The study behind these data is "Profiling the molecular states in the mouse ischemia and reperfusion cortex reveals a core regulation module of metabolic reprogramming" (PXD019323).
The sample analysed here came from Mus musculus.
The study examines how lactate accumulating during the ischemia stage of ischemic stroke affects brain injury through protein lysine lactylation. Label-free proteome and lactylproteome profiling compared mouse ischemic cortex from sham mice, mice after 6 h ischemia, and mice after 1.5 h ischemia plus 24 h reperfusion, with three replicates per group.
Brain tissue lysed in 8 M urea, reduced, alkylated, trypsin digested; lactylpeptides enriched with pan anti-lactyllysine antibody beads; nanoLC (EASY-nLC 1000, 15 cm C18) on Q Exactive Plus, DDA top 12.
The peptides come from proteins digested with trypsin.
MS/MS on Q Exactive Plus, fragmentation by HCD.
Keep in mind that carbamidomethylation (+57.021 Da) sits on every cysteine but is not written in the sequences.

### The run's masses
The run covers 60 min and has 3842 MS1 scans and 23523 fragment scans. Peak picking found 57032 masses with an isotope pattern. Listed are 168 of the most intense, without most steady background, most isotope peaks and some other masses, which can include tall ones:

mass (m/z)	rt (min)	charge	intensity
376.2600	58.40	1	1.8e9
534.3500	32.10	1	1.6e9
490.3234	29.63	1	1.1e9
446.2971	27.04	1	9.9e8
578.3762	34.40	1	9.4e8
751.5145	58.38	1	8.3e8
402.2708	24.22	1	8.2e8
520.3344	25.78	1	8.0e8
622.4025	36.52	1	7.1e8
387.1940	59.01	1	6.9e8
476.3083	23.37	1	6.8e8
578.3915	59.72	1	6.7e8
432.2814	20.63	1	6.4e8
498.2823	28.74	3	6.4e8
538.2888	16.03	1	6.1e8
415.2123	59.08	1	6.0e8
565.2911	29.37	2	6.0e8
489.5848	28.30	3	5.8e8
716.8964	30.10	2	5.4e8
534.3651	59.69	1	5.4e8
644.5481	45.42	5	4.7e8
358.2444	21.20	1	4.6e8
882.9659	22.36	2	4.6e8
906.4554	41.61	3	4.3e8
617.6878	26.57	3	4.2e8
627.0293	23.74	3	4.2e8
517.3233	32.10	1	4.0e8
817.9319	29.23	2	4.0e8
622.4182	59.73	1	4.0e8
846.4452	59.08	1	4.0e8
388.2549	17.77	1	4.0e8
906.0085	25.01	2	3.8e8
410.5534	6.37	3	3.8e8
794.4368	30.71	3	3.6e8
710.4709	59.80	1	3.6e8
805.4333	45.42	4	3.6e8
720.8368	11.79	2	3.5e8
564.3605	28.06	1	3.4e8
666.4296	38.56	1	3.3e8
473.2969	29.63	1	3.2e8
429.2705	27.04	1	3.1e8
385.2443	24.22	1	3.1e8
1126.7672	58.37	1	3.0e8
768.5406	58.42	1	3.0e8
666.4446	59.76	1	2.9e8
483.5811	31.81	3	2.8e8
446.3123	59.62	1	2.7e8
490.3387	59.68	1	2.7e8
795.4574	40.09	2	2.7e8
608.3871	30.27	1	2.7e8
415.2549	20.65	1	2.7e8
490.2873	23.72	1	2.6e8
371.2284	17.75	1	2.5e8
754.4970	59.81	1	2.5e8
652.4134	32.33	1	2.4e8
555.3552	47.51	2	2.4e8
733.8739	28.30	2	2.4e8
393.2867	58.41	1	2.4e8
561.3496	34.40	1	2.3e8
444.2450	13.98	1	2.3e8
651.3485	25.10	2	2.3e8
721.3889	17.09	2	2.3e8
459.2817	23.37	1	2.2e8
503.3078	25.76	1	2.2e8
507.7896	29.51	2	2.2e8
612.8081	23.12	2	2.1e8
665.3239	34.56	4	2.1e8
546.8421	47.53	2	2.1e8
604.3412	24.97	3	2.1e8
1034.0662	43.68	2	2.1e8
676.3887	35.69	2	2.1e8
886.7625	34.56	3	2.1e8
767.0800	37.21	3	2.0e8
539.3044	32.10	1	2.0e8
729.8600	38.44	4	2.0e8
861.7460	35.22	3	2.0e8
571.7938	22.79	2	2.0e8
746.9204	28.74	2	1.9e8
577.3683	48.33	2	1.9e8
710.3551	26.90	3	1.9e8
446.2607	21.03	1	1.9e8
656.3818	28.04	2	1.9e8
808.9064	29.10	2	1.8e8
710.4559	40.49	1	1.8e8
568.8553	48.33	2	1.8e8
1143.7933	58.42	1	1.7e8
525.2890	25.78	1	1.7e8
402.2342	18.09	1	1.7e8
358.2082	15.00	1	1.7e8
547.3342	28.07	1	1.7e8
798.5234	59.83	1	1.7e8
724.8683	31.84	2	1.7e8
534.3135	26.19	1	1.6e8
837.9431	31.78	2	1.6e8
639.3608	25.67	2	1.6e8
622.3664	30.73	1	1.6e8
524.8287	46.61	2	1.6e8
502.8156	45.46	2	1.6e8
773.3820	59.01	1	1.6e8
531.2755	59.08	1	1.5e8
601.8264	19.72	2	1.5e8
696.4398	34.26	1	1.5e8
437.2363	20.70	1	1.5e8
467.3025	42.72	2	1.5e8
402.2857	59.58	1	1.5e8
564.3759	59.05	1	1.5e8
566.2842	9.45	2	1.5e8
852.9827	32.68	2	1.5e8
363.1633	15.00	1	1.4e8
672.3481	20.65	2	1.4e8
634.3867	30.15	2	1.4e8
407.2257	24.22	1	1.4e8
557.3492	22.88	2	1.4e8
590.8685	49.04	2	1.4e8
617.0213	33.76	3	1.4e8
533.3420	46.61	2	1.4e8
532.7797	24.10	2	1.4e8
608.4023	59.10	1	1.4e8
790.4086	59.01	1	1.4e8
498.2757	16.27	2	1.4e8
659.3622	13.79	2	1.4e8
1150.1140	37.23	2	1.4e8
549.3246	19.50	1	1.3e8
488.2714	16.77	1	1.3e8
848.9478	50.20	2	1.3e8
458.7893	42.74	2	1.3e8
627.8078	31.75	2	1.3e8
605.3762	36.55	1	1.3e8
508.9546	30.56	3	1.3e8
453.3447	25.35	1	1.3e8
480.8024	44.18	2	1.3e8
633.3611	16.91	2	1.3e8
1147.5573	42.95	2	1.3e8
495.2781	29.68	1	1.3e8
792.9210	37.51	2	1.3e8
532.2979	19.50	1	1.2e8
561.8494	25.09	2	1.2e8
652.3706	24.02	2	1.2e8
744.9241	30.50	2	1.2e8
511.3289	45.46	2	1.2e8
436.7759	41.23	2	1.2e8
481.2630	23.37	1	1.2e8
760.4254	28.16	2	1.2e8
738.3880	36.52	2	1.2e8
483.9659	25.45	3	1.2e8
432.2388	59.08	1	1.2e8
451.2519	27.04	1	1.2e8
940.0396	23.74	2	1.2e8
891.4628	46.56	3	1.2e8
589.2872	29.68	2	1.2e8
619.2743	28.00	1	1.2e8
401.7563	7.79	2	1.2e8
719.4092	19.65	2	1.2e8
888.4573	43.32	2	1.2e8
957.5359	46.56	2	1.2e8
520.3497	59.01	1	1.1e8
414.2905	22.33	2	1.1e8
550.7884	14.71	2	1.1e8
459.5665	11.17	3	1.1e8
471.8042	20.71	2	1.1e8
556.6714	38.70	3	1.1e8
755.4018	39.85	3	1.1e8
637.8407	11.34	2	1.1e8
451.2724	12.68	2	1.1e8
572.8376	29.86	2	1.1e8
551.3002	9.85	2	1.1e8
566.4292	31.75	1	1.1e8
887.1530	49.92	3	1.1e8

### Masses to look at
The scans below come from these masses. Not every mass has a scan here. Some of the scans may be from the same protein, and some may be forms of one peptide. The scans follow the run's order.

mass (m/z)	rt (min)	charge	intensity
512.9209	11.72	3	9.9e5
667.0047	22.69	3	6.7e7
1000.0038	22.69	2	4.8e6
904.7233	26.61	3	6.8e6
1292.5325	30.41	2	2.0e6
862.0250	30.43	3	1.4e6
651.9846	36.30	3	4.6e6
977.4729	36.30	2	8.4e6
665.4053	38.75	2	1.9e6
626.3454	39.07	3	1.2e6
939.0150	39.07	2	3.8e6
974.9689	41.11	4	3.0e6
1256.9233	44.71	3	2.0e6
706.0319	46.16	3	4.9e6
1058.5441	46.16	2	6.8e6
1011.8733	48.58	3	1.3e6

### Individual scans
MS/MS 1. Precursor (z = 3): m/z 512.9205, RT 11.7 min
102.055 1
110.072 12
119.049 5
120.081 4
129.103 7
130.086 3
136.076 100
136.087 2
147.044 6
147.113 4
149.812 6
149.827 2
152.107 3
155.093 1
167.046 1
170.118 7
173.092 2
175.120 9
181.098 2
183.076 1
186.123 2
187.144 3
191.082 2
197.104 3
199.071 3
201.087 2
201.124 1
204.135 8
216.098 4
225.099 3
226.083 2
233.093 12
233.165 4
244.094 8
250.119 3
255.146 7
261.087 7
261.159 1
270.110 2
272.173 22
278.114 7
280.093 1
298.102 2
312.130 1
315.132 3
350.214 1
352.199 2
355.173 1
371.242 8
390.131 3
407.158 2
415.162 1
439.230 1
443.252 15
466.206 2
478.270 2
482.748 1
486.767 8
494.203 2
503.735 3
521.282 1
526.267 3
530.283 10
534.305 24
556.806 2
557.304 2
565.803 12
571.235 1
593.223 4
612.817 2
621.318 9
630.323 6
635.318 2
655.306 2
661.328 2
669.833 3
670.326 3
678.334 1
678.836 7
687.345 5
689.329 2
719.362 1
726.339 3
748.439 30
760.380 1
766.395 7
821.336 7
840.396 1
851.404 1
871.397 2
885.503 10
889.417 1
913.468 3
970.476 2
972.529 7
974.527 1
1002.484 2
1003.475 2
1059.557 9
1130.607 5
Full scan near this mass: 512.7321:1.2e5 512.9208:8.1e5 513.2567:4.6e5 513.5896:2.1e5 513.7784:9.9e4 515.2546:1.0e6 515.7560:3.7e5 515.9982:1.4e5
Identified fragments: 175.120 -> y1+, 272.173 -> y2+, 371.242 -> y3+, 186.123 -> y3++, 534.305 -> y4+, 748.439 -> y5+, 885.503 -> y6+, 443.252 -> y6++, 972.529 -> y7+, 486.767 -> y7++, 1059.557 -> y8+, 530.283 -> y8++, 1130.607 -> y9+, 565.803 -> y9++, 630.323 -> y10++, 687.345 -> y11++, 278.114 -> b2+, 407.158 -> b3+, 255.146 -> y2-NH3+, 521.282 -> y8-H2O++, 621.318 -> y10-H2O++, 678.334 -> y11-H2O++, 678.836 -> y11-NH3++, 261.087 -> b2-NH3+, 390.131 -> b3-NH3+, 250.119 -> a2+, 173.092 -> int(EA-CO), 183.076 -> int(EA-H2O), 197.104 -> int(SH-CO), 201.087 -> int(EA), 216.098 -> int(NE-CO), 225.099 -> int(SH), 226.083 -> int(NE-H2O), 244.094 -> int(NE), 312.130 -> int(SSH), 315.132 -> int(NEA), 352.199 -> int(HK[hydroxyisobutyryl]), 439.230 -> int(SHK[hydroxyisobutyryl]), 526.267 -> int(SSHK[hydroxyisobutyryl]), 102.055 -> imm. E, 110.072 -> imm. H, 136.076 -> imm. Y
Best match: YNEASSHK[hydroxyisobutyryl]YVPR 90%

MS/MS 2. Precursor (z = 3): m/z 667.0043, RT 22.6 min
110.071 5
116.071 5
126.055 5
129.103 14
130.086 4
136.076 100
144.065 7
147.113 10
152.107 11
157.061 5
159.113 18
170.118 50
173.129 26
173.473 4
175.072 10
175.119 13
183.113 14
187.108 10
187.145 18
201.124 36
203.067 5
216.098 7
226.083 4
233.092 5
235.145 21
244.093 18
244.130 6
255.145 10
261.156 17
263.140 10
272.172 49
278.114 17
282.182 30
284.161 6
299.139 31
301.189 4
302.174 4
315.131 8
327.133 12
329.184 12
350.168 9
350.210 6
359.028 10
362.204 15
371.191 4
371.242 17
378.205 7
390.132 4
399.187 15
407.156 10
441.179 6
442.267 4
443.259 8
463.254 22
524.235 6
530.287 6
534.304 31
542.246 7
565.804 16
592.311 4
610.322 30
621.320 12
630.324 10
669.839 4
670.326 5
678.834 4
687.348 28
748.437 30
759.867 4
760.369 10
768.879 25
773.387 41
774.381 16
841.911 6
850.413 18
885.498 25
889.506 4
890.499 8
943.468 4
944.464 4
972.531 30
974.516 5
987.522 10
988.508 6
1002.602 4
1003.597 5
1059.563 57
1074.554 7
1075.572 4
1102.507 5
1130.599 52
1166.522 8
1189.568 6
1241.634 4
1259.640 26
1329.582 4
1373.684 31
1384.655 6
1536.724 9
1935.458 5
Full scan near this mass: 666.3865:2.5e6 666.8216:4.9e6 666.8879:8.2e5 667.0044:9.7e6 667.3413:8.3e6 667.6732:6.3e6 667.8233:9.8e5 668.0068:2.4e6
Compared with scan 1, this peptide measures about 462.25 Da heavier. Recurring here: scan 1's y6+, y7+, y8+, y8++, y9+, y9++, y10++ and y11++.
Identified fragments: 175.119 -> y1+, 272.172 -> y2+, 371.242 -> y3+, 534.304 -> y4+, 748.437 -> y5+, 885.498 -> y6+, 972.531 -> y7+, 1059.563 -> y8+, 530.287 -> y8++, 1130.599 -> y9+, 565.804 -> y9++, 1259.640 -> y10+, 630.324 -> y10++, 1373.684 -> y11+, 687.348 -> y11++, 768.879 -> y12++, 850.413 -> y13++, 943.468 -> y15++, 201.124 -> b2+, 463.254 -> b4+, 255.145 -> y2-NH3+, 1241.634 -> y10-H2O+, 621.320 -> y10-H2O++, 678.834 -> y11-NH3++, 759.867 -> y12-H2O++, 760.369 -> y12-NH3++, 183.113 -> b2-H2O+, 282.182 -> b3-H2O+, 173.129 -> a2+, 157.061 -> int(SS-H2O), 159.113 -> int(SV-CO), 175.072 -> int(SS), 187.108 -> int(SV), 216.098 -> int(NE-CO), 226.083 -> int(NE-H2O), 235.145 -> int(VY-CO), 244.093 -> int(NE), 263.140 -> int(VY), 278.114 -> int(YN), 299.139 -> int(YY-CO), 315.131 -> int(NEA), 327.133 -> int(YY), 350.210 -> int(K[hydroxyisobutyryl]Y-CO), 378.205 -> int(K[hydroxyisobutyryl]Y), 407.156 -> int(YNE), 441.179 -> int(YYN), 110.071 -> imm. H, 136.076 -> imm. Y
Best match: ISVYYNEASSHK[hydroxyisobutyryl]YVPR 90%

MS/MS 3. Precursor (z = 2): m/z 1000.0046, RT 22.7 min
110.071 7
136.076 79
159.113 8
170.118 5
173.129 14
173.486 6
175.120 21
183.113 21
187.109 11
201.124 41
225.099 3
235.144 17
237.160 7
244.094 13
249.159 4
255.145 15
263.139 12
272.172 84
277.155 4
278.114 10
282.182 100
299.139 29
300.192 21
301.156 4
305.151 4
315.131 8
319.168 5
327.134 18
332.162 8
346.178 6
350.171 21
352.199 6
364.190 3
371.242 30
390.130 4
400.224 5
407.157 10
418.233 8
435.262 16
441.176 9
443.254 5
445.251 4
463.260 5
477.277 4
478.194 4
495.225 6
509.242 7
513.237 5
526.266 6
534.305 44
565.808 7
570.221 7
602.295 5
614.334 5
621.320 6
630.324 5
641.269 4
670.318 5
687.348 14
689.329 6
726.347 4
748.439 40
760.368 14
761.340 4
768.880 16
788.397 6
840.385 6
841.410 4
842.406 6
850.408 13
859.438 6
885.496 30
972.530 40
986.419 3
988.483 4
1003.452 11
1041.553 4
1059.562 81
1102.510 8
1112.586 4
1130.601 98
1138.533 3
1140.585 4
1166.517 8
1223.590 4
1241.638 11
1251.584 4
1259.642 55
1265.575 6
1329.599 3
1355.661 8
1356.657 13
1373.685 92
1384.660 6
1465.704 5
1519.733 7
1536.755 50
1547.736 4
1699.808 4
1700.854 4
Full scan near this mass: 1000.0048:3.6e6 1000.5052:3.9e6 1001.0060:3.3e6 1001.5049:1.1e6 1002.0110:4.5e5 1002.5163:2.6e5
The same neutral mass as scan 2, in a different charge state and at about the same time. Recurring here: that scan's y9+, y9++, y10+, y10++, y11+, y11++, y12++ and y13++.
Identified fragments: 175.120 -> y1+, 272.172 -> y2+, 371.242 -> y3+, 534.305 -> y4+, 748.439 -> y5+, 885.496 -> y6+, 972.530 -> y7+, 1059.562 -> y8+, 1130.601 -> y9+, 565.808 -> y9++, 1259.642 -> y10+, 630.324 -> y10++, 1373.685 -> y11+, 687.348 -> y11++, 1536.755 -> y12+, 768.880 -> y12++, 1699.808 -> y13+, 850.408 -> y13++, 201.124 -> b2+, 300.192 -> b3+, 463.260 -> b4+, 1465.704 -> b12+, 255.145 -> y2-NH3+, 1041.553 -> y8-H2O+, 1112.586 -> y9-H2O+, 1241.638 -> y10-H2O+, 621.320 -> y10-H2O++, 1356.657 -> y11-NH3+, 1519.733 -> y12-NH3+, 760.368 -> y12-NH3++, 841.410 -> y13-H2O++, 183.113 -> b2-H2O+, 282.182 -> b3-H2O+, 445.251 -> b4-H2O+, 173.129 -> a2+, 435.262 -> a4+, 159.113 -> int(SV-CO), 187.109 -> int(SV), 225.099 -> int(SH), 235.144 -> int(VY-CO), 244.094 -> int(NE), 263.139 -> int(VY), 278.114 -> int(YN), 299.139 -> int(YY-CO), 315.131 -> int(NEA), 327.134 -> int(YY), 332.162 -> int(SVY-H2O), 350.171 -> int(SVY), 352.199 -> int(HK[hydroxyisobutyryl]), 407.157 -> int(YNE), 441.176 -> int(YYN), 478.194 -> int(YNEA), 513.237 -> int(SVYY), 526.266 -> int(SSHK[hydroxyisobutyryl]), 570.221 -> int(YYNE), 602.295 -> int(SHK[hydroxyisobutyryl]Y), 614.334 -> int(HK[hydroxyisobutyryl]YV), 110.071 -> imm. H, 136.076 -> imm. Y
Best match: ISVYYNEASSHK[hydroxyisobutyryl]YVPR 90%

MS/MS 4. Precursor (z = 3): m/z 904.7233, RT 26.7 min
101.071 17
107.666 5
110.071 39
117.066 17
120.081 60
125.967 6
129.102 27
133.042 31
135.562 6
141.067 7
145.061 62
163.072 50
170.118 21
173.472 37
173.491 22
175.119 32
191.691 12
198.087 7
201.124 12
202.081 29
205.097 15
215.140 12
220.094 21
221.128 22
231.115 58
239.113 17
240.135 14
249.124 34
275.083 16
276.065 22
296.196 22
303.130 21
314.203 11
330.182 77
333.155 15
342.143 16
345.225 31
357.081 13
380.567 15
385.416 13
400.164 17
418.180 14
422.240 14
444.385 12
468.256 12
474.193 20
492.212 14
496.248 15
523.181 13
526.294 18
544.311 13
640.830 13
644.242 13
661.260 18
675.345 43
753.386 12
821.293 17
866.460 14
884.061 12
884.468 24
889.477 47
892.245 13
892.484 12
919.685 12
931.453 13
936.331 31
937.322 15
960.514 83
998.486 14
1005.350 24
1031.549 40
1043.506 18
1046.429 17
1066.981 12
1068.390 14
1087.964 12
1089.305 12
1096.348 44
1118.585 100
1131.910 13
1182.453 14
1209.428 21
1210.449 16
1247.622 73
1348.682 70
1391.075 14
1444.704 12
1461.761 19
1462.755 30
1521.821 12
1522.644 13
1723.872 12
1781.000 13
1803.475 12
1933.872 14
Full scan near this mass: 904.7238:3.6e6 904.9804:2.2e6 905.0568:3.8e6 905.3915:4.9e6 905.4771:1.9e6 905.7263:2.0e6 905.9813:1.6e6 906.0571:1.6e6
Identified fragments: 163.072 -> y2+, 220.094 -> y3+, 492.212 -> y7+, 1043.506 -> y12+, 418.180 -> b3+, 661.260 -> b5+, 821.293 -> b6+, 936.331 -> b7+, 1096.348 -> b8+, 1209.428 -> b9+, 145.061 -> y2-H2O+, 202.081 -> y3-H2O+, 303.130 -> y4-H2O+, 474.193 -> y7-H2O+, 240.135 -> b2-H2O+, 400.164 -> b3-H2O+, 644.242 -> b5-NH3+, 333.155 -> int(QGF), 101.071 -> imm. Q, 110.071 -> imm. H, 120.081 -> imm. F, 133.042 -> imm. C(cam)
Best match: KECENCDCLQGFQLTHSLGGGTGSG 90%

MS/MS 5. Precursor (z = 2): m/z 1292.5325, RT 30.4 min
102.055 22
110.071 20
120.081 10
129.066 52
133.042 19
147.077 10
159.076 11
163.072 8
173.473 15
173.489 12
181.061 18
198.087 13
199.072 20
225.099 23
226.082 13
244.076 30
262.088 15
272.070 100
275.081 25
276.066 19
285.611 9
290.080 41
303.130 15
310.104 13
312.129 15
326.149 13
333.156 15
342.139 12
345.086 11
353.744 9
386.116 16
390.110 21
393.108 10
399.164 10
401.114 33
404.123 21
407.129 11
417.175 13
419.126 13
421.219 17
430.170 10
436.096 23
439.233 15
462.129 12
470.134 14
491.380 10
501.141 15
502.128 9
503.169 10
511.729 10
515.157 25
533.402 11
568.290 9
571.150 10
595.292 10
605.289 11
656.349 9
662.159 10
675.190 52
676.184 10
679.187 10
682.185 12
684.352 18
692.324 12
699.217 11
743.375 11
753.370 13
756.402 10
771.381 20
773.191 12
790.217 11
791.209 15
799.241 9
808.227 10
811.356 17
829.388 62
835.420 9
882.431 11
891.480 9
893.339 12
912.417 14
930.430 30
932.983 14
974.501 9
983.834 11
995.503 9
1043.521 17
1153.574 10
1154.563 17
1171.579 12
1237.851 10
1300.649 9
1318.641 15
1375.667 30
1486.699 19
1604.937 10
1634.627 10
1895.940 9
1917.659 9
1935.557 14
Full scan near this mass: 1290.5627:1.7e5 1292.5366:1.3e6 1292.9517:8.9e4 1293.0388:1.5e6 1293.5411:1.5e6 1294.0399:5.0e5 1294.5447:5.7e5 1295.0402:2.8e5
Against scan 4, this peptide measures about 128.10 Da lighter. Recurring here: scan 4's y2+ and y12+. Moved by the same mass: that scan's b3+ to 290.080 (b2+ here), b7+ to 808.227 (b6+ here).
Identified fragments: 163.072 -> y2+, 605.289 -> y8+, 692.324 -> y9+, 829.388 -> y10+, 930.430 -> y11+, 1043.521 -> y12+, 1171.579 -> y13+, 1318.641 -> y14+, 1375.667 -> y15+, 290.080 -> b2+, 419.126 -> b3+, 808.227 -> b6+, 303.130 -> y4-H2O+, 417.175 -> y6-H2O+, 912.417 -> y11-H2O+, 1153.574 -> y13-H2O+, 1154.563 -> y13-NH3+, 1300.649 -> y14-H2O+, 1486.699 -> y16-NH3+, 272.070 -> b2-H2O+, 401.114 -> b3-H2O+, 515.157 -> b4-H2O+, 675.190 -> b5-H2O+, 790.217 -> b6-H2O+, 791.209 -> b6-NH3+, 102.055 -> a1+, 262.088 -> a2+, 159.076 -> int(GT), 225.099 -> int(HS), 275.081 -> int(NC), 276.066 -> int(CD), 326.149 -> int(THS), 333.156 -> int(QGF), 386.116 -> int(CEN-H2O), 390.110 -> int(NCD), 404.123 -> int(CEN), 436.096 -> int(CDC), 439.233 -> int(LTHS), 110.071 -> imm. H, 120.081 -> imm. F, 133.042 -> imm. C(cam)
Best match: ECENCDCLQGFQLTHSLGGGTGSG 99%

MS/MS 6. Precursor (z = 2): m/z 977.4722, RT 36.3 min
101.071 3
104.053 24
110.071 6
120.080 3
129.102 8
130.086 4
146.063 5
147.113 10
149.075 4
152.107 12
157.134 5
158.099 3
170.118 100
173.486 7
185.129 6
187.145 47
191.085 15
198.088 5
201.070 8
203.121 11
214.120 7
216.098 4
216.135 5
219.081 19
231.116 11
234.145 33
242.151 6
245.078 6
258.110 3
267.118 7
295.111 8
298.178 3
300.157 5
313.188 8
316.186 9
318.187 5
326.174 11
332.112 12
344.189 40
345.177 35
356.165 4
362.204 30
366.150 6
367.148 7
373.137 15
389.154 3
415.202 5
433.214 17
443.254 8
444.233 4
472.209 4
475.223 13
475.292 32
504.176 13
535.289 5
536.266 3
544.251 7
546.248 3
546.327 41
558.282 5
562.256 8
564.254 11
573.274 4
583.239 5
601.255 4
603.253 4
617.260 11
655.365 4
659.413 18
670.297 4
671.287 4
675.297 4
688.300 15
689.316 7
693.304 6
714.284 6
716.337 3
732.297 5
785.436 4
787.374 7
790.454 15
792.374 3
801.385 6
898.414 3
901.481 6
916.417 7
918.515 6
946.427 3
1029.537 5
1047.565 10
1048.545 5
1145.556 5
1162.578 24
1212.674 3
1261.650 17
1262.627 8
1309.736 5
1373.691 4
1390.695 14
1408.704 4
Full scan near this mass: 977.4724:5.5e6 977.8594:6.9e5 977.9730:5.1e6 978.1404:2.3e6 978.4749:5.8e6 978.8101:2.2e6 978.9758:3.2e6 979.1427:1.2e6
Identified fragments: 147.113 -> y1+, 234.145 -> y2+, 362.204 -> y3+, 475.292 -> y4+, 546.327 -> y5+, 659.413 -> y6+, 790.454 -> y7+, 918.515 -> y8+, 1047.565 -> y9+, 1162.578 -> y10+, 1261.650 -> y11+, 1390.695 -> y12+, 219.081 -> b2+, 564.254 -> b4+, 693.304 -> b5+, 792.374 -> b6+, 129.102 -> y1-H2O+, 130.086 -> y1-NH3+, 216.135 -> y2-H2O+, 344.189 -> y3-H2O+, 345.177 -> y3-NH3+, 901.481 -> y8-NH3+, 1029.537 -> y9-H2O+, 1145.556 -> y10-NH3+, 573.274 -> y10-NH3++, 201.070 -> b2-H2O+, 332.112 -> b3-H2O+, 546.248 -> b4-H2O+, 675.297 -> b5-H2O+, 191.085 -> a2+, 157.134 -> int(LA-CO), 185.129 -> int(LA), 198.088 -> int(QS-H2O), 216.098 -> int(QS), 242.151 -> int(IQ), 245.078 -> int(DE), 258.110 -> int(EQ), 313.188 -> int(AIQ), 373.137 -> int(DEQ), 389.154 -> int(EQM), 415.202 -> int(SMK[hydroxyisobutyryl]-H2O), 433.214 -> int(SMK[hydroxyisobutyryl]), 443.254 -> int(K[hydroxyisobutyryl]EV), 444.233 -> int(QMLA), 472.209 -> int(VDEQ), 475.223 -> int(MK[hydroxyisobutyryl]E), 504.176 -> int(DEQM), 558.282 -> int(K[hydroxyisobutyryl]EVD), 562.256 -> int(SMK[hydroxyisobutyryl]E), 101.071 -> imm. Q, 104.053 -> imm. M
Best match: MSMK[hydroxyisobutyryl]EVDEQMLAIQSK 90%

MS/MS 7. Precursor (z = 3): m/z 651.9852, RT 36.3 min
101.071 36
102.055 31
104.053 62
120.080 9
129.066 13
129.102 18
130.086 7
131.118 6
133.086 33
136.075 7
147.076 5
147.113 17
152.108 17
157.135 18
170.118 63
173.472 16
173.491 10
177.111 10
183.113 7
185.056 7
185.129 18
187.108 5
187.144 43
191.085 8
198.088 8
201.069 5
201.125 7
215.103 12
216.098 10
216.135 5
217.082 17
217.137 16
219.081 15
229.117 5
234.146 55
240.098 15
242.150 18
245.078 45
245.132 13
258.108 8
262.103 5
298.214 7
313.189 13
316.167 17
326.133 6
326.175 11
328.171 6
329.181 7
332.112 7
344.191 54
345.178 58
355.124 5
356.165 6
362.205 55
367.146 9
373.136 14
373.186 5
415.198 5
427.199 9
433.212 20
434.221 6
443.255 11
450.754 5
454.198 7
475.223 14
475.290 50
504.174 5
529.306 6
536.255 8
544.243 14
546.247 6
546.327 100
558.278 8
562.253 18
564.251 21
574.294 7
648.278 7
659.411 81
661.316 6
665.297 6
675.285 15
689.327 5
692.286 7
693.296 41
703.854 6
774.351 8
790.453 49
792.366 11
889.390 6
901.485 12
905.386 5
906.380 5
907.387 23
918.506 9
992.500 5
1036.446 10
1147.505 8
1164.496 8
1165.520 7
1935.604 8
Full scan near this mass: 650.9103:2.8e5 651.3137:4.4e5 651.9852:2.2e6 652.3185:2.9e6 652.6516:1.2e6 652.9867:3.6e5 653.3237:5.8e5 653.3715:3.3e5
The same neutral mass as scan 6, at another charge and at about the same time. The peaks in common include that scan's y1+, y2+, y3+, y4+, y5+, y6+, y7+ and y8+.
Identified fragments: 147.113 -> y1+, 234.146 -> y2+, 362.205 -> y3+, 475.290 -> y4+, 546.327 -> y5+, 659.411 -> y6+, 790.453 -> y7+, 918.506 -> y8+, 219.081 -> b2+, 564.251 -> b4+, 693.296 -> b5+, 792.366 -> b6+, 907.387 -> b7+, 454.198 -> b7++, 1036.446 -> b8+, 1164.496 -> b9+, 648.278 -> b10++, 129.102 -> y1-H2O+, 130.086 -> y1-NH3+, 216.135 -> y2-H2O+, 344.191 -> y3-H2O+, 345.178 -> y3-NH3+, 901.485 -> y8-NH3+, 450.754 -> y8-H2O++, 201.069 -> b2-H2O+, 332.112 -> b3-H2O+, 546.247 -> b4-H2O+, 675.285 -> b5-H2O+, 774.351 -> b6-H2O+, 889.390 -> b7-H2O+, 191.085 -> a2+, 157.135 -> int(LA-CO), 185.129 -> int(LA), 187.108 -> int(VD-CO), 198.088 -> int(QS-H2O), 201.125 -> int(EV-CO), 215.103 -> int(VD), 216.098 -> int(QS), 217.082 -> int(DE-CO), 217.137 -> int(ML-CO), 229.117 -> int(EV), 240.098 -> int(EQ-H2O), 242.150 -> int(IQ), 245.078 -> int(DE), 245.132 -> int(ML), 258.108 -> int(EQ), 298.214 -> int(LAI), 313.189 -> int(AIQ), 329.181 -> int(IQS), 355.124 -> int(DEQ-H2O), 373.136 -> int(DEQ), 433.212 -> int(SMK[hydroxyisobutyryl]), 443.255 -> int(K[hydroxyisobutyryl]EV), 475.223 -> int(MK[hydroxyisobutyryl]E), 504.174 -> int(DEQM), 558.278 -> int(K[hydroxyisobutyryl]EVD), 562.253 -> int(SMK[hydroxyisobutyryl]E), 574.294 -> int(MK[hydroxyisobutyryl]EV), 101.071 -> imm. Q, 102.055 -> imm. E, 104.053 -> imm. M
Best match: MSMK[hydroxyisobutyryl]EVDEQMLAIQSK 90%

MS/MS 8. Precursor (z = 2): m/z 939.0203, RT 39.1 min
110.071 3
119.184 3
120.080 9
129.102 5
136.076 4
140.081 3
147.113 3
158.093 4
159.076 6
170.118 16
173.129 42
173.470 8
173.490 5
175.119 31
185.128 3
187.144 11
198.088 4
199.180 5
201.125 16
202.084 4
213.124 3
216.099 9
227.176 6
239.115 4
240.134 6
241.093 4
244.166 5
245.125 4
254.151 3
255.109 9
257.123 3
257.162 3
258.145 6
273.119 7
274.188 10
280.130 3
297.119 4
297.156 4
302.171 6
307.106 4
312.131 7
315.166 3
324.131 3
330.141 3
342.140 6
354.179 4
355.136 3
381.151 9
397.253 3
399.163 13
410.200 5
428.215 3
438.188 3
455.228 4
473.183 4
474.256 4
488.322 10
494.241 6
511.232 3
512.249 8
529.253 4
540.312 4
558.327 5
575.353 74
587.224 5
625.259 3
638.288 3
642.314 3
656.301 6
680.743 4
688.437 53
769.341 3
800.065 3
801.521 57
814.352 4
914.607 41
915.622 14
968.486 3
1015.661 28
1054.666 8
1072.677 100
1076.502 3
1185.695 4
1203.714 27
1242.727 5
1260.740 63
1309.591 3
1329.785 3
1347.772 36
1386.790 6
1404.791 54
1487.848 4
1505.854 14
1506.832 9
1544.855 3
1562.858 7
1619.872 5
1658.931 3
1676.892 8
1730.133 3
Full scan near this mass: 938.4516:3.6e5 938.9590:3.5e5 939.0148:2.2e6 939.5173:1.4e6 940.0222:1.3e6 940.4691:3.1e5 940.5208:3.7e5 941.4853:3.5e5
Identified fragments: 175.119 -> y1+, 274.188 -> y2+, 488.322 -> y3+, 575.353 -> y4+, 688.437 -> y5+, 801.521 -> y6+, 914.607 -> y7+, 1015.661 -> y8+, 1072.677 -> y9+, 1203.714 -> y10+, 1260.740 -> y11+, 1347.772 -> y12+, 1404.791 -> y13+, 1505.854 -> y14+, 1562.858 -> y15+, 1619.872 -> y16+, 1676.892 -> y17+, 201.125 -> b2+, 258.145 -> b3+, 315.166 -> b4+, 1076.502 -> b13+, 158.093 -> y1-NH3+, 257.162 -> y2-NH3+, 558.327 -> y4-NH3+, 1054.666 -> y9-H2O+, 1185.695 -> y10-H2O+, 1242.727 -> y11-H2O+, 1386.790 -> y13-H2O+, 1544.855 -> y15-H2O+, 240.134 -> b3-H2O+, 297.156 -> b4-H2O+, 354.179 -> b5-H2O+, 455.228 -> b6-H2O+, 512.249 -> b7-H2O+, 656.301 -> b9-H2O+, 173.129 -> a2+, 159.076 -> int(GT), 198.088 -> int(GGT-H2O), 199.180 -> int(LL-CO), 202.084 -> int(GSG), 216.099 -> int(GGT), 227.176 -> int(LL), 273.119 -> int(GGGT), 302.171 -> int(SK[hydroxyisobutyryl])
Best match: SLGGGTGSGMGTLLISK[hydroxyisobutyryl]VR 90%

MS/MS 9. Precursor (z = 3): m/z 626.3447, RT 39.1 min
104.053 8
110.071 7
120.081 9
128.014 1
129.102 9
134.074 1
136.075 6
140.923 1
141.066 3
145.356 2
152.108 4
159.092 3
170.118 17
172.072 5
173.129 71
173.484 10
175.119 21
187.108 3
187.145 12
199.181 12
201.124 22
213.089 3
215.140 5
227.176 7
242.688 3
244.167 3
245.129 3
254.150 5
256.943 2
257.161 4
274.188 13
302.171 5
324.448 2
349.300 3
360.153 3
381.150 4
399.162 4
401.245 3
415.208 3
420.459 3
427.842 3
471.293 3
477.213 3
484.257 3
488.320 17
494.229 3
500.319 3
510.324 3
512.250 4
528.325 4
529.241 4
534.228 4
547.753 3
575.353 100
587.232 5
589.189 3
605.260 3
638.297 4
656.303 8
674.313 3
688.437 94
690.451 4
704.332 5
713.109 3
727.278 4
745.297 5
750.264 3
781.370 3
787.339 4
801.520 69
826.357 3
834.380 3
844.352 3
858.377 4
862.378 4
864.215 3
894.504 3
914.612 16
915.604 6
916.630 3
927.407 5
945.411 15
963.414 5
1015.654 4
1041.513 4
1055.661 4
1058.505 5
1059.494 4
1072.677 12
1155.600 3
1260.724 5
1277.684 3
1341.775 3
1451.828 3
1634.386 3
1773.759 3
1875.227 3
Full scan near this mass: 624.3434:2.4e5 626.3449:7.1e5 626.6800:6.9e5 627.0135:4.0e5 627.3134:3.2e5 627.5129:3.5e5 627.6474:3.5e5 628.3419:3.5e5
Same neutral mass as scan 8, at another charge and at about the same time. Shared peaks include scan 8's y2+, y3+, y4+, y5+, y6+, y7+, y8+ and y9+.
Identified fragments: 175.119 -> y1+, 274.188 -> y2+, 488.320 -> y3+, 575.353 -> y4+, 688.437 -> y5+, 801.520 -> y6+, 914.612 -> y7+, 1015.654 -> y8+, 1072.677 -> y9+, 201.124 -> b2+, 674.313 -> b9+, 862.378 -> b11+, 963.414 -> b12+, 257.161 -> y2-NH3+, 471.293 -> y3-NH3+, 528.325 -> y9-NH3++, 512.250 -> b7-H2O+, 656.303 -> b9-H2O+, 787.339 -> b10-H2O+, 945.411 -> b12-H2O+, 1058.505 -> b13-H2O+, 173.129 -> a2+, 834.380 -> a11+, 172.072 -> int(GGG), 187.145 -> int(TL-CO), 199.181 -> int(LL-CO), 215.140 -> int(TL), 227.176 -> int(LL), 302.171 -> int(SK[hydroxyisobutyryl]), 104.053 -> imm. M
Best match: SLGGGTGSGMGTLLISK[hydroxyisobutyryl]VR 90%

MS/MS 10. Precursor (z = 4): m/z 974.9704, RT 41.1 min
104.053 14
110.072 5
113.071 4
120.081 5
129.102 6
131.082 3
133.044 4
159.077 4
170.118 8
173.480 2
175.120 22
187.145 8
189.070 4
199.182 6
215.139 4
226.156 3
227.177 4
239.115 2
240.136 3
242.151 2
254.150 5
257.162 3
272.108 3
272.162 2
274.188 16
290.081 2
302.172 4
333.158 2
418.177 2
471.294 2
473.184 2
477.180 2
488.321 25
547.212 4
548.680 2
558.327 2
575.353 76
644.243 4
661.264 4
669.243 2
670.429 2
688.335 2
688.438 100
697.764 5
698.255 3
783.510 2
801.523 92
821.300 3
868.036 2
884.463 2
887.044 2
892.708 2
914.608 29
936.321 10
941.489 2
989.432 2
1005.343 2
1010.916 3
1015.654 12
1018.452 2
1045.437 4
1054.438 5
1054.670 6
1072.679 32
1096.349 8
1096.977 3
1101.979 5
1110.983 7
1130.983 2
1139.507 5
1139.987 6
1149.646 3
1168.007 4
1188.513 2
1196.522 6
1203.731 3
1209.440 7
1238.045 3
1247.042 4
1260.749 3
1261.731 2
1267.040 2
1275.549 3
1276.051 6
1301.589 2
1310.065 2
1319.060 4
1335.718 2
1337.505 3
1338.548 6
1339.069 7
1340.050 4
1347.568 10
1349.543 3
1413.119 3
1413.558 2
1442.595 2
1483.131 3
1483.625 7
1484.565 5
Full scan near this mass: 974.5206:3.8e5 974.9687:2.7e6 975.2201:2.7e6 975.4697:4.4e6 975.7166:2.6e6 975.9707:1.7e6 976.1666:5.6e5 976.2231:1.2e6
Against scan 8, this peptide measures about 2019.83 Da heavier. Recurring here: scan 8's y4+, y5+, y6+, y7+, y8+, y9+, y10+ and y11+.
Identified fragments: 175.120 -> y1+, 274.188 -> y2+, 488.321 -> y3+, 575.353 -> y4+, 688.438 -> y5+, 801.523 -> y6+, 914.608 -> y7+, 1015.654 -> y8+, 1072.679 -> y9+, 1203.731 -> y10+, 1260.749 -> y11+, 418.177 -> b3+, 661.264 -> b5+, 821.300 -> b6+, 936.321 -> b7+, 1096.349 -> b8+, 548.680 -> b8++, 1209.440 -> b9+, 1337.505 -> b10+, 669.243 -> b10++, 697.764 -> b11++, 1010.916 -> b16++, 1054.438 -> b17++, 1110.983 -> b18++, 1168.007 -> b20++, 1196.522 -> b21++, 1247.042 -> b22++, 1275.549 -> b23++, 1319.060 -> b24++, 1347.568 -> b25++, 257.162 -> y2-NH3+, 471.294 -> y3-NH3+, 558.327 -> y4-NH3+, 670.429 -> y5-H2O+, 783.510 -> y6-H2O+, 1054.670 -> y9-H2O+, 1335.718 -> y26-H2O++, 240.136 -> b2-H2O+, 644.243 -> b5-NH3+, 1045.437 -> b17-H2O++, 1101.979 -> b18-H2O++, 1130.983 -> b19-NH3++, 1238.045 -> b22-H2O++, 1267.040 -> b23-NH3++, 1310.065 -> b24-H2O++, 1339.069 -> b25-NH3++, 1483.131 -> b28-H2O++, 1483.625 -> b28-NH3++, 131.082 -> int(GT-CO), 159.077 -> int(GT), 187.145 -> int(LT-CO), 189.070 -> int(GM), 199.182 -> int(LL-CO), 215.139 -> int(LT), 227.177 -> int(LL), 239.115 -> int(TH), 242.151 -> int(LQ), 254.150 -> int(GTL-H2O), 272.162 -> int(GTL), 290.081 -> int(EC), 302.172 -> int(SK[hydroxyisobutyryl]), 333.158 -> int(QGF), 104.053 -> imm. M, 110.072 -> imm. H, 120.081 -> imm. F, 133.044 -> imm. C(cam), 1276.051 -> b23++ isotope
Best match: KECENCDCLQGFQLTHSLGGGTGSGMGTLLISK[hydroxyisobutyryl]VR 90%

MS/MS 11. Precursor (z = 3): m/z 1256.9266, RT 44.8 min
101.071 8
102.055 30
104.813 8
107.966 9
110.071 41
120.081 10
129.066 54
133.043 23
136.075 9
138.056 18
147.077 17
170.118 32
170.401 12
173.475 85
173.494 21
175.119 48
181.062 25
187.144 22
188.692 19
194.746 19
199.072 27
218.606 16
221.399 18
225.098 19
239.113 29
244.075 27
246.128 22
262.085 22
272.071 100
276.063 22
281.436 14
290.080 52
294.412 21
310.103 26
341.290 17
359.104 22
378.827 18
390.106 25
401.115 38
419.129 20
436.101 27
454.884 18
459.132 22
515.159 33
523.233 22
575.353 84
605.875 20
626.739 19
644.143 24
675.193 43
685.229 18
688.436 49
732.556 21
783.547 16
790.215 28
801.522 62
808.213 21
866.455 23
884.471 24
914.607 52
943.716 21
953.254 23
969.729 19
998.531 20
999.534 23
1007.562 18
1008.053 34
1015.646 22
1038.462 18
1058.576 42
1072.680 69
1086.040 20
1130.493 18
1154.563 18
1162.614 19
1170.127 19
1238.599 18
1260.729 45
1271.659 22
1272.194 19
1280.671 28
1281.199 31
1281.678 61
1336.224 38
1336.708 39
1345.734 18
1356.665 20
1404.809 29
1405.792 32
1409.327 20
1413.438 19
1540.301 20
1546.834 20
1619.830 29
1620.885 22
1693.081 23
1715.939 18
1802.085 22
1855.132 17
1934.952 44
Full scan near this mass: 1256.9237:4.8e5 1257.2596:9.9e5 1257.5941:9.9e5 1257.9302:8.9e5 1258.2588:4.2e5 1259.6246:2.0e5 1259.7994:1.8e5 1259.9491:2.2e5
Identified fragments: 175.119 -> y1+, 575.353 -> y4+, 688.436 -> y5+, 801.522 -> y6+, 914.607 -> y7+, 1015.646 -> y8+, 1072.680 -> y9+, 1260.729 -> y11+, 1404.809 -> y13+, 1280.671 -> y25++, 290.080 -> b2+, 419.129 -> b3+, 808.213 -> b6+, 998.531 -> y20-H2O++, 1170.127 -> y23-NH3++, 1271.659 -> y25-H2O++, 1336.224 -> y26-NH3++, 272.071 -> b2-H2O+, 401.115 -> b3-H2O+, 515.159 -> b4-H2O+, 675.193 -> b5-H2O+, 790.215 -> b6-H2O+, 102.055 -> a1+, 262.085 -> a2+, 390.106 -> int(NCD), 101.071 -> imm. Q, 110.071 -> imm. H, 120.081 -> imm. F, 133.043 -> imm. C(cam)
Best match: ECENCDCLQGFQLTHSLGGGTGSGMGTLLISK[hydroxyisobutyryl]VR 40%

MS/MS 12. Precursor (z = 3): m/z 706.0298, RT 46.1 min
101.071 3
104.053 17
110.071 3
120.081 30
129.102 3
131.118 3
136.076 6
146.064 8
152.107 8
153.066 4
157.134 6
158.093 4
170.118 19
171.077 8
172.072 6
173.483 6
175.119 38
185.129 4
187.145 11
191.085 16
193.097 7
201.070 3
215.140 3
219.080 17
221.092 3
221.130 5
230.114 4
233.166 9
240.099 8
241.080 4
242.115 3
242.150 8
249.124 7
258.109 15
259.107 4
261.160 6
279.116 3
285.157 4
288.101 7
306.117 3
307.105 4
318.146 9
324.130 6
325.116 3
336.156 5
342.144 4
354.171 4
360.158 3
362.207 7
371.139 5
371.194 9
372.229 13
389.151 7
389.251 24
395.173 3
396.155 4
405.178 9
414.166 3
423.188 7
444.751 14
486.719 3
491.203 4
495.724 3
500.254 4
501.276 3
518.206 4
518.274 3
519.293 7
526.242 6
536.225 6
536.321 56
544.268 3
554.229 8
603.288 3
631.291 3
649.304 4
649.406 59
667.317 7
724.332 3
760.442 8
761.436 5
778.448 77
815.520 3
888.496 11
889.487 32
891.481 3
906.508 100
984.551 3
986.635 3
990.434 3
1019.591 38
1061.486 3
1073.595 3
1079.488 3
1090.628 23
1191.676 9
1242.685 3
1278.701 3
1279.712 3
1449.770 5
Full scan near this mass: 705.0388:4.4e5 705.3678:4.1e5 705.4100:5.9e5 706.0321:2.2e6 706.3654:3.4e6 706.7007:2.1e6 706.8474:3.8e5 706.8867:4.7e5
Identified fragments: 175.119 -> y1+, 389.251 -> y2+, 536.321 -> y3+, 649.406 -> y4+, 778.448 -> y5+, 906.508 -> y6+, 1019.591 -> y7+, 1090.628 -> y8+, 1191.676 -> y9+, 1278.701 -> y10+, 1449.770 -> y12+, 219.080 -> b2+, 306.117 -> b3+, 554.229 -> b5+, 667.317 -> b6+, 724.332 -> b7+, 158.093 -> y1-NH3+, 372.229 -> y2-NH3+, 519.293 -> y3-NH3+, 760.442 -> y5-H2O+, 888.496 -> y6-H2O+, 889.487 -> y6-NH3+, 444.751 -> y6-H2O++, 1073.595 -> y8-NH3+, 201.070 -> b2-H2O+, 288.101 -> b3-H2O+, 389.151 -> b4-H2O+, 536.225 -> b5-H2O+, 649.304 -> b6-H2O+, 1079.488 -> b11-H2O+, 191.085 -> a2+, 157.134 -> int(AI-CO), 172.072 -> int(GN), 185.129 -> int(AI), 221.130 -> int(TF-CO), 230.114 -> int(QE-CO), 233.166 -> int(FI-CO), 240.099 -> int(QE-H2O), 242.150 -> int(IQ), 249.124 -> int(TF), 258.109 -> int(QE), 261.160 -> int(FI), 285.157 -> int(IGN), 318.146 -> int(STF-H2O), 336.156 -> int(STF), 362.207 -> int(FK[hydroxyisobutyryl]), 371.194 -> int(IQE), 423.188 -> int(SSTF), 101.071 -> imm. Q, 104.053 -> imm. M, 120.081 -> imm. F, 1279.712 -> y10+ isotope
Best match: MSSTFIGNSTAIQELFK[hydroxyisobutyryl]R 90%

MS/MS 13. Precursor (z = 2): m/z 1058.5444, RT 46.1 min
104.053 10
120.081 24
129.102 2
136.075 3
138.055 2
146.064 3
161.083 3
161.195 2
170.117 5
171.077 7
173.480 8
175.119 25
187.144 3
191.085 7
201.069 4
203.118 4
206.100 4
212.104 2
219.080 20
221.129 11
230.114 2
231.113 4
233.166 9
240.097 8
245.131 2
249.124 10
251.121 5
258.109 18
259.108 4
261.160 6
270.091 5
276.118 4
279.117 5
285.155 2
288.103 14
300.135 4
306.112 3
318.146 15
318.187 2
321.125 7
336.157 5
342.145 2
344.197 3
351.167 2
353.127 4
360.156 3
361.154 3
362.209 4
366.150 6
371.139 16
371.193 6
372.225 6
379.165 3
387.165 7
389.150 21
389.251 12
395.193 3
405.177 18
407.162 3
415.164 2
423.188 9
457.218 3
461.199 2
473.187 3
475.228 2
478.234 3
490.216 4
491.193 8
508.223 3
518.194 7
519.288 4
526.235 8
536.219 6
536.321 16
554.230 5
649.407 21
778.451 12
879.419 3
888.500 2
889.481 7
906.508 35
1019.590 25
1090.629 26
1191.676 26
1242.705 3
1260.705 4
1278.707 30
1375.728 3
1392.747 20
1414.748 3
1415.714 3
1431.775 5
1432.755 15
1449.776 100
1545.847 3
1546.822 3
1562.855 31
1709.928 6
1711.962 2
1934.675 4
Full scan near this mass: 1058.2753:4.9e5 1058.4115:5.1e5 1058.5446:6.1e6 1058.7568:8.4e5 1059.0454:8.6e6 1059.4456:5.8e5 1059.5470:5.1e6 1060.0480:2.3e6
Same neutral mass as scan 12, in a different charge state and at about the same time. The peaks in common include scan 12's y4+, y5+, y6+, y7+, y8+, y9+, y10+ and y12+.
Identified fragments: 175.119 -> y1+, 389.251 -> y2+, 536.321 -> y3+, 649.407 -> y4+, 778.451 -> y5+, 906.508 -> y6+, 1019.590 -> y7+, 1090.629 -> y8+, 1191.676 -> y9+, 1278.707 -> y10+, 1392.747 -> y11+, 1449.776 -> y12+, 1562.855 -> y13+, 1709.928 -> y14+, 219.080 -> b2+, 306.112 -> b3+, 407.162 -> b4+, 554.230 -> b5+, 372.225 -> y2-NH3+, 888.500 -> y6-H2O+, 889.481 -> y6-NH3+, 1260.705 -> y10-H2O+, 1375.728 -> y11-NH3+, 1431.775 -> y12-H2O+, 1432.755 -> y12-NH3+, 201.069 -> b2-H2O+, 288.103 -> b3-H2O+, 389.150 -> b4-H2O+, 536.219 -> b5-H2O+, 191.085 -> a2+, 379.165 -> a4+, 526.235 -> a5+, 221.129 -> int(TF-CO), 230.114 -> int(QE-CO), 231.113 -> int(TF-H2O), 233.166 -> int(FI-CO), 240.097 -> int(QE-H2O), 249.124 -> int(TF), 258.109 -> int(QE), 261.160 -> int(FI), 276.118 -> int(SST), 285.155 -> int(IGN), 318.146 -> int(STF-H2O), 336.157 -> int(STF), 362.209 -> int(FK[hydroxyisobutyryl]), 371.193 -> int(IQE), 423.188 -> int(SSTF), 104.053 -> imm. M, 120.081 -> imm. F
Best match: MSSTFIGNSTAIQELFK[hydroxyisobutyryl]R 90%

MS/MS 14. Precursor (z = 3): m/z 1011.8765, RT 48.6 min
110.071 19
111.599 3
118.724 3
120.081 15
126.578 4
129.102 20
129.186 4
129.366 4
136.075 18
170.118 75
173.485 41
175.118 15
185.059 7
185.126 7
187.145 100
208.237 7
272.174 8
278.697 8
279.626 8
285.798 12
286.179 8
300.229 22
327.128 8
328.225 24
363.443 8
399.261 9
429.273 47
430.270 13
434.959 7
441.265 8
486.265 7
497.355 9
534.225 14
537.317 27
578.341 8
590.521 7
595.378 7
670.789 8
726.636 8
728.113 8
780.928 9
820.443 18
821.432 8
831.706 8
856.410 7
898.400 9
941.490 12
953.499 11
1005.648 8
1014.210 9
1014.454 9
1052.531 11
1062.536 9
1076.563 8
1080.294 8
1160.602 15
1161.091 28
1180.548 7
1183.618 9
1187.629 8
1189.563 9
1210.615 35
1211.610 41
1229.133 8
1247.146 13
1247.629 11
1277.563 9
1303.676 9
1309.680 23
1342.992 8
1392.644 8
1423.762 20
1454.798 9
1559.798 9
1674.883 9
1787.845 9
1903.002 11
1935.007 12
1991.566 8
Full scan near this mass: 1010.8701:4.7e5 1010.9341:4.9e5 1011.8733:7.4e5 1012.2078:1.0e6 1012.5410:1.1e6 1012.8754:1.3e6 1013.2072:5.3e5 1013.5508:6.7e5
Identified fragments: 175.118 -> y1+, 820.443 -> y8+, 1052.531 -> y10+, 1210.615 -> y12+, 1309.680 -> y13+, 1559.798 -> y15+, 1160.602 -> y22++, 429.273 -> b3+, 1247.629 -> b11+, 1229.133 -> b23++, 595.378 -> b5-H2O+, 187.145 -> a2+, 399.261 -> int(K[hydroxyisobutyryl]LA), 110.071 -> imm. H, 136.075 -> imm. Y, 1211.610 -> y12+ isotope
Best match: TLK[hydroxyisobutyryl]LATPTYGDLNHLVSATMSGVTTSLR 40%

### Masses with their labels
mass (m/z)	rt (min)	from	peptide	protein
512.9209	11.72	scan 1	YNEASSHK[hydroxyisobutyryl]YVPR	Tubb3
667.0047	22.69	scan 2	ISVYYNEASSHK[hydroxyisobutyryl]YVPR	Tubb3
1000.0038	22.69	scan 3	ISVYYNEASSHK[hydroxyisobutyryl]YVPR	Tubb3
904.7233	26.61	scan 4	KECENCDCLQGFQLTHSLGGGTGSG	Tubb3
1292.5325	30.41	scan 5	ECENCDCLQGFQLTHSLGGGTGSG	Tubb3
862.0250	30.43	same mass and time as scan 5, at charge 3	ECENCDCLQGFQLTHSLGGGTGSG	Tubb3
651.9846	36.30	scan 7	MSMK[hydroxyisobutyryl]EVDEQMLAIQSK	Tubb3
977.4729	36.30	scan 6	MSMK[hydroxyisobutyryl]EVDEQMLAIQSK	Tubb3
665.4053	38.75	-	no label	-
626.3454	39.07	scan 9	SLGGGTGSGMGTLLISK[hydroxyisobutyryl]VR	Tubb3
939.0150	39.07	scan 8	SLGGGTGSGMGTLLISK[hydroxyisobutyryl]VR	Tubb3
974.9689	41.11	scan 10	KECENCDCLQGFQLTHSLGGGTGSGMGTLLISK[hydroxyisobutyryl]VR	Tubb3
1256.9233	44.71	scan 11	ECENCDCLQGFQLTHSLGGGTGSGMGTLLISK[hydroxyisobutyryl]VR (only a guess)	Tubb3, if the peptide is right
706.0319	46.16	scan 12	MSSTFIGNSTAIQELFK[hydroxyisobutyryl]R	Tubb3
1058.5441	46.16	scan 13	MSSTFIGNSTAIQELFK[hydroxyisobutyryl]R	Tubb3
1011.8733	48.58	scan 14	TLK[hydroxyisobutyryl]LATPTYGDLNHLVSATMSGVTTSLR (only a guess)	Tubb3, if the peptide is right

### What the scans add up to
- Scans 1, 2, 3, 4, 5, 6, 7, 8, 9, 10, 12 and 13: 8 peptides of Tubulin beta-3 chain (Tubb3, Q9ERD7). These scans cover residues 47-62, 122-156, 321-336 and 363-380 of its 450 residues. Scans 11 and 14 may belong here too.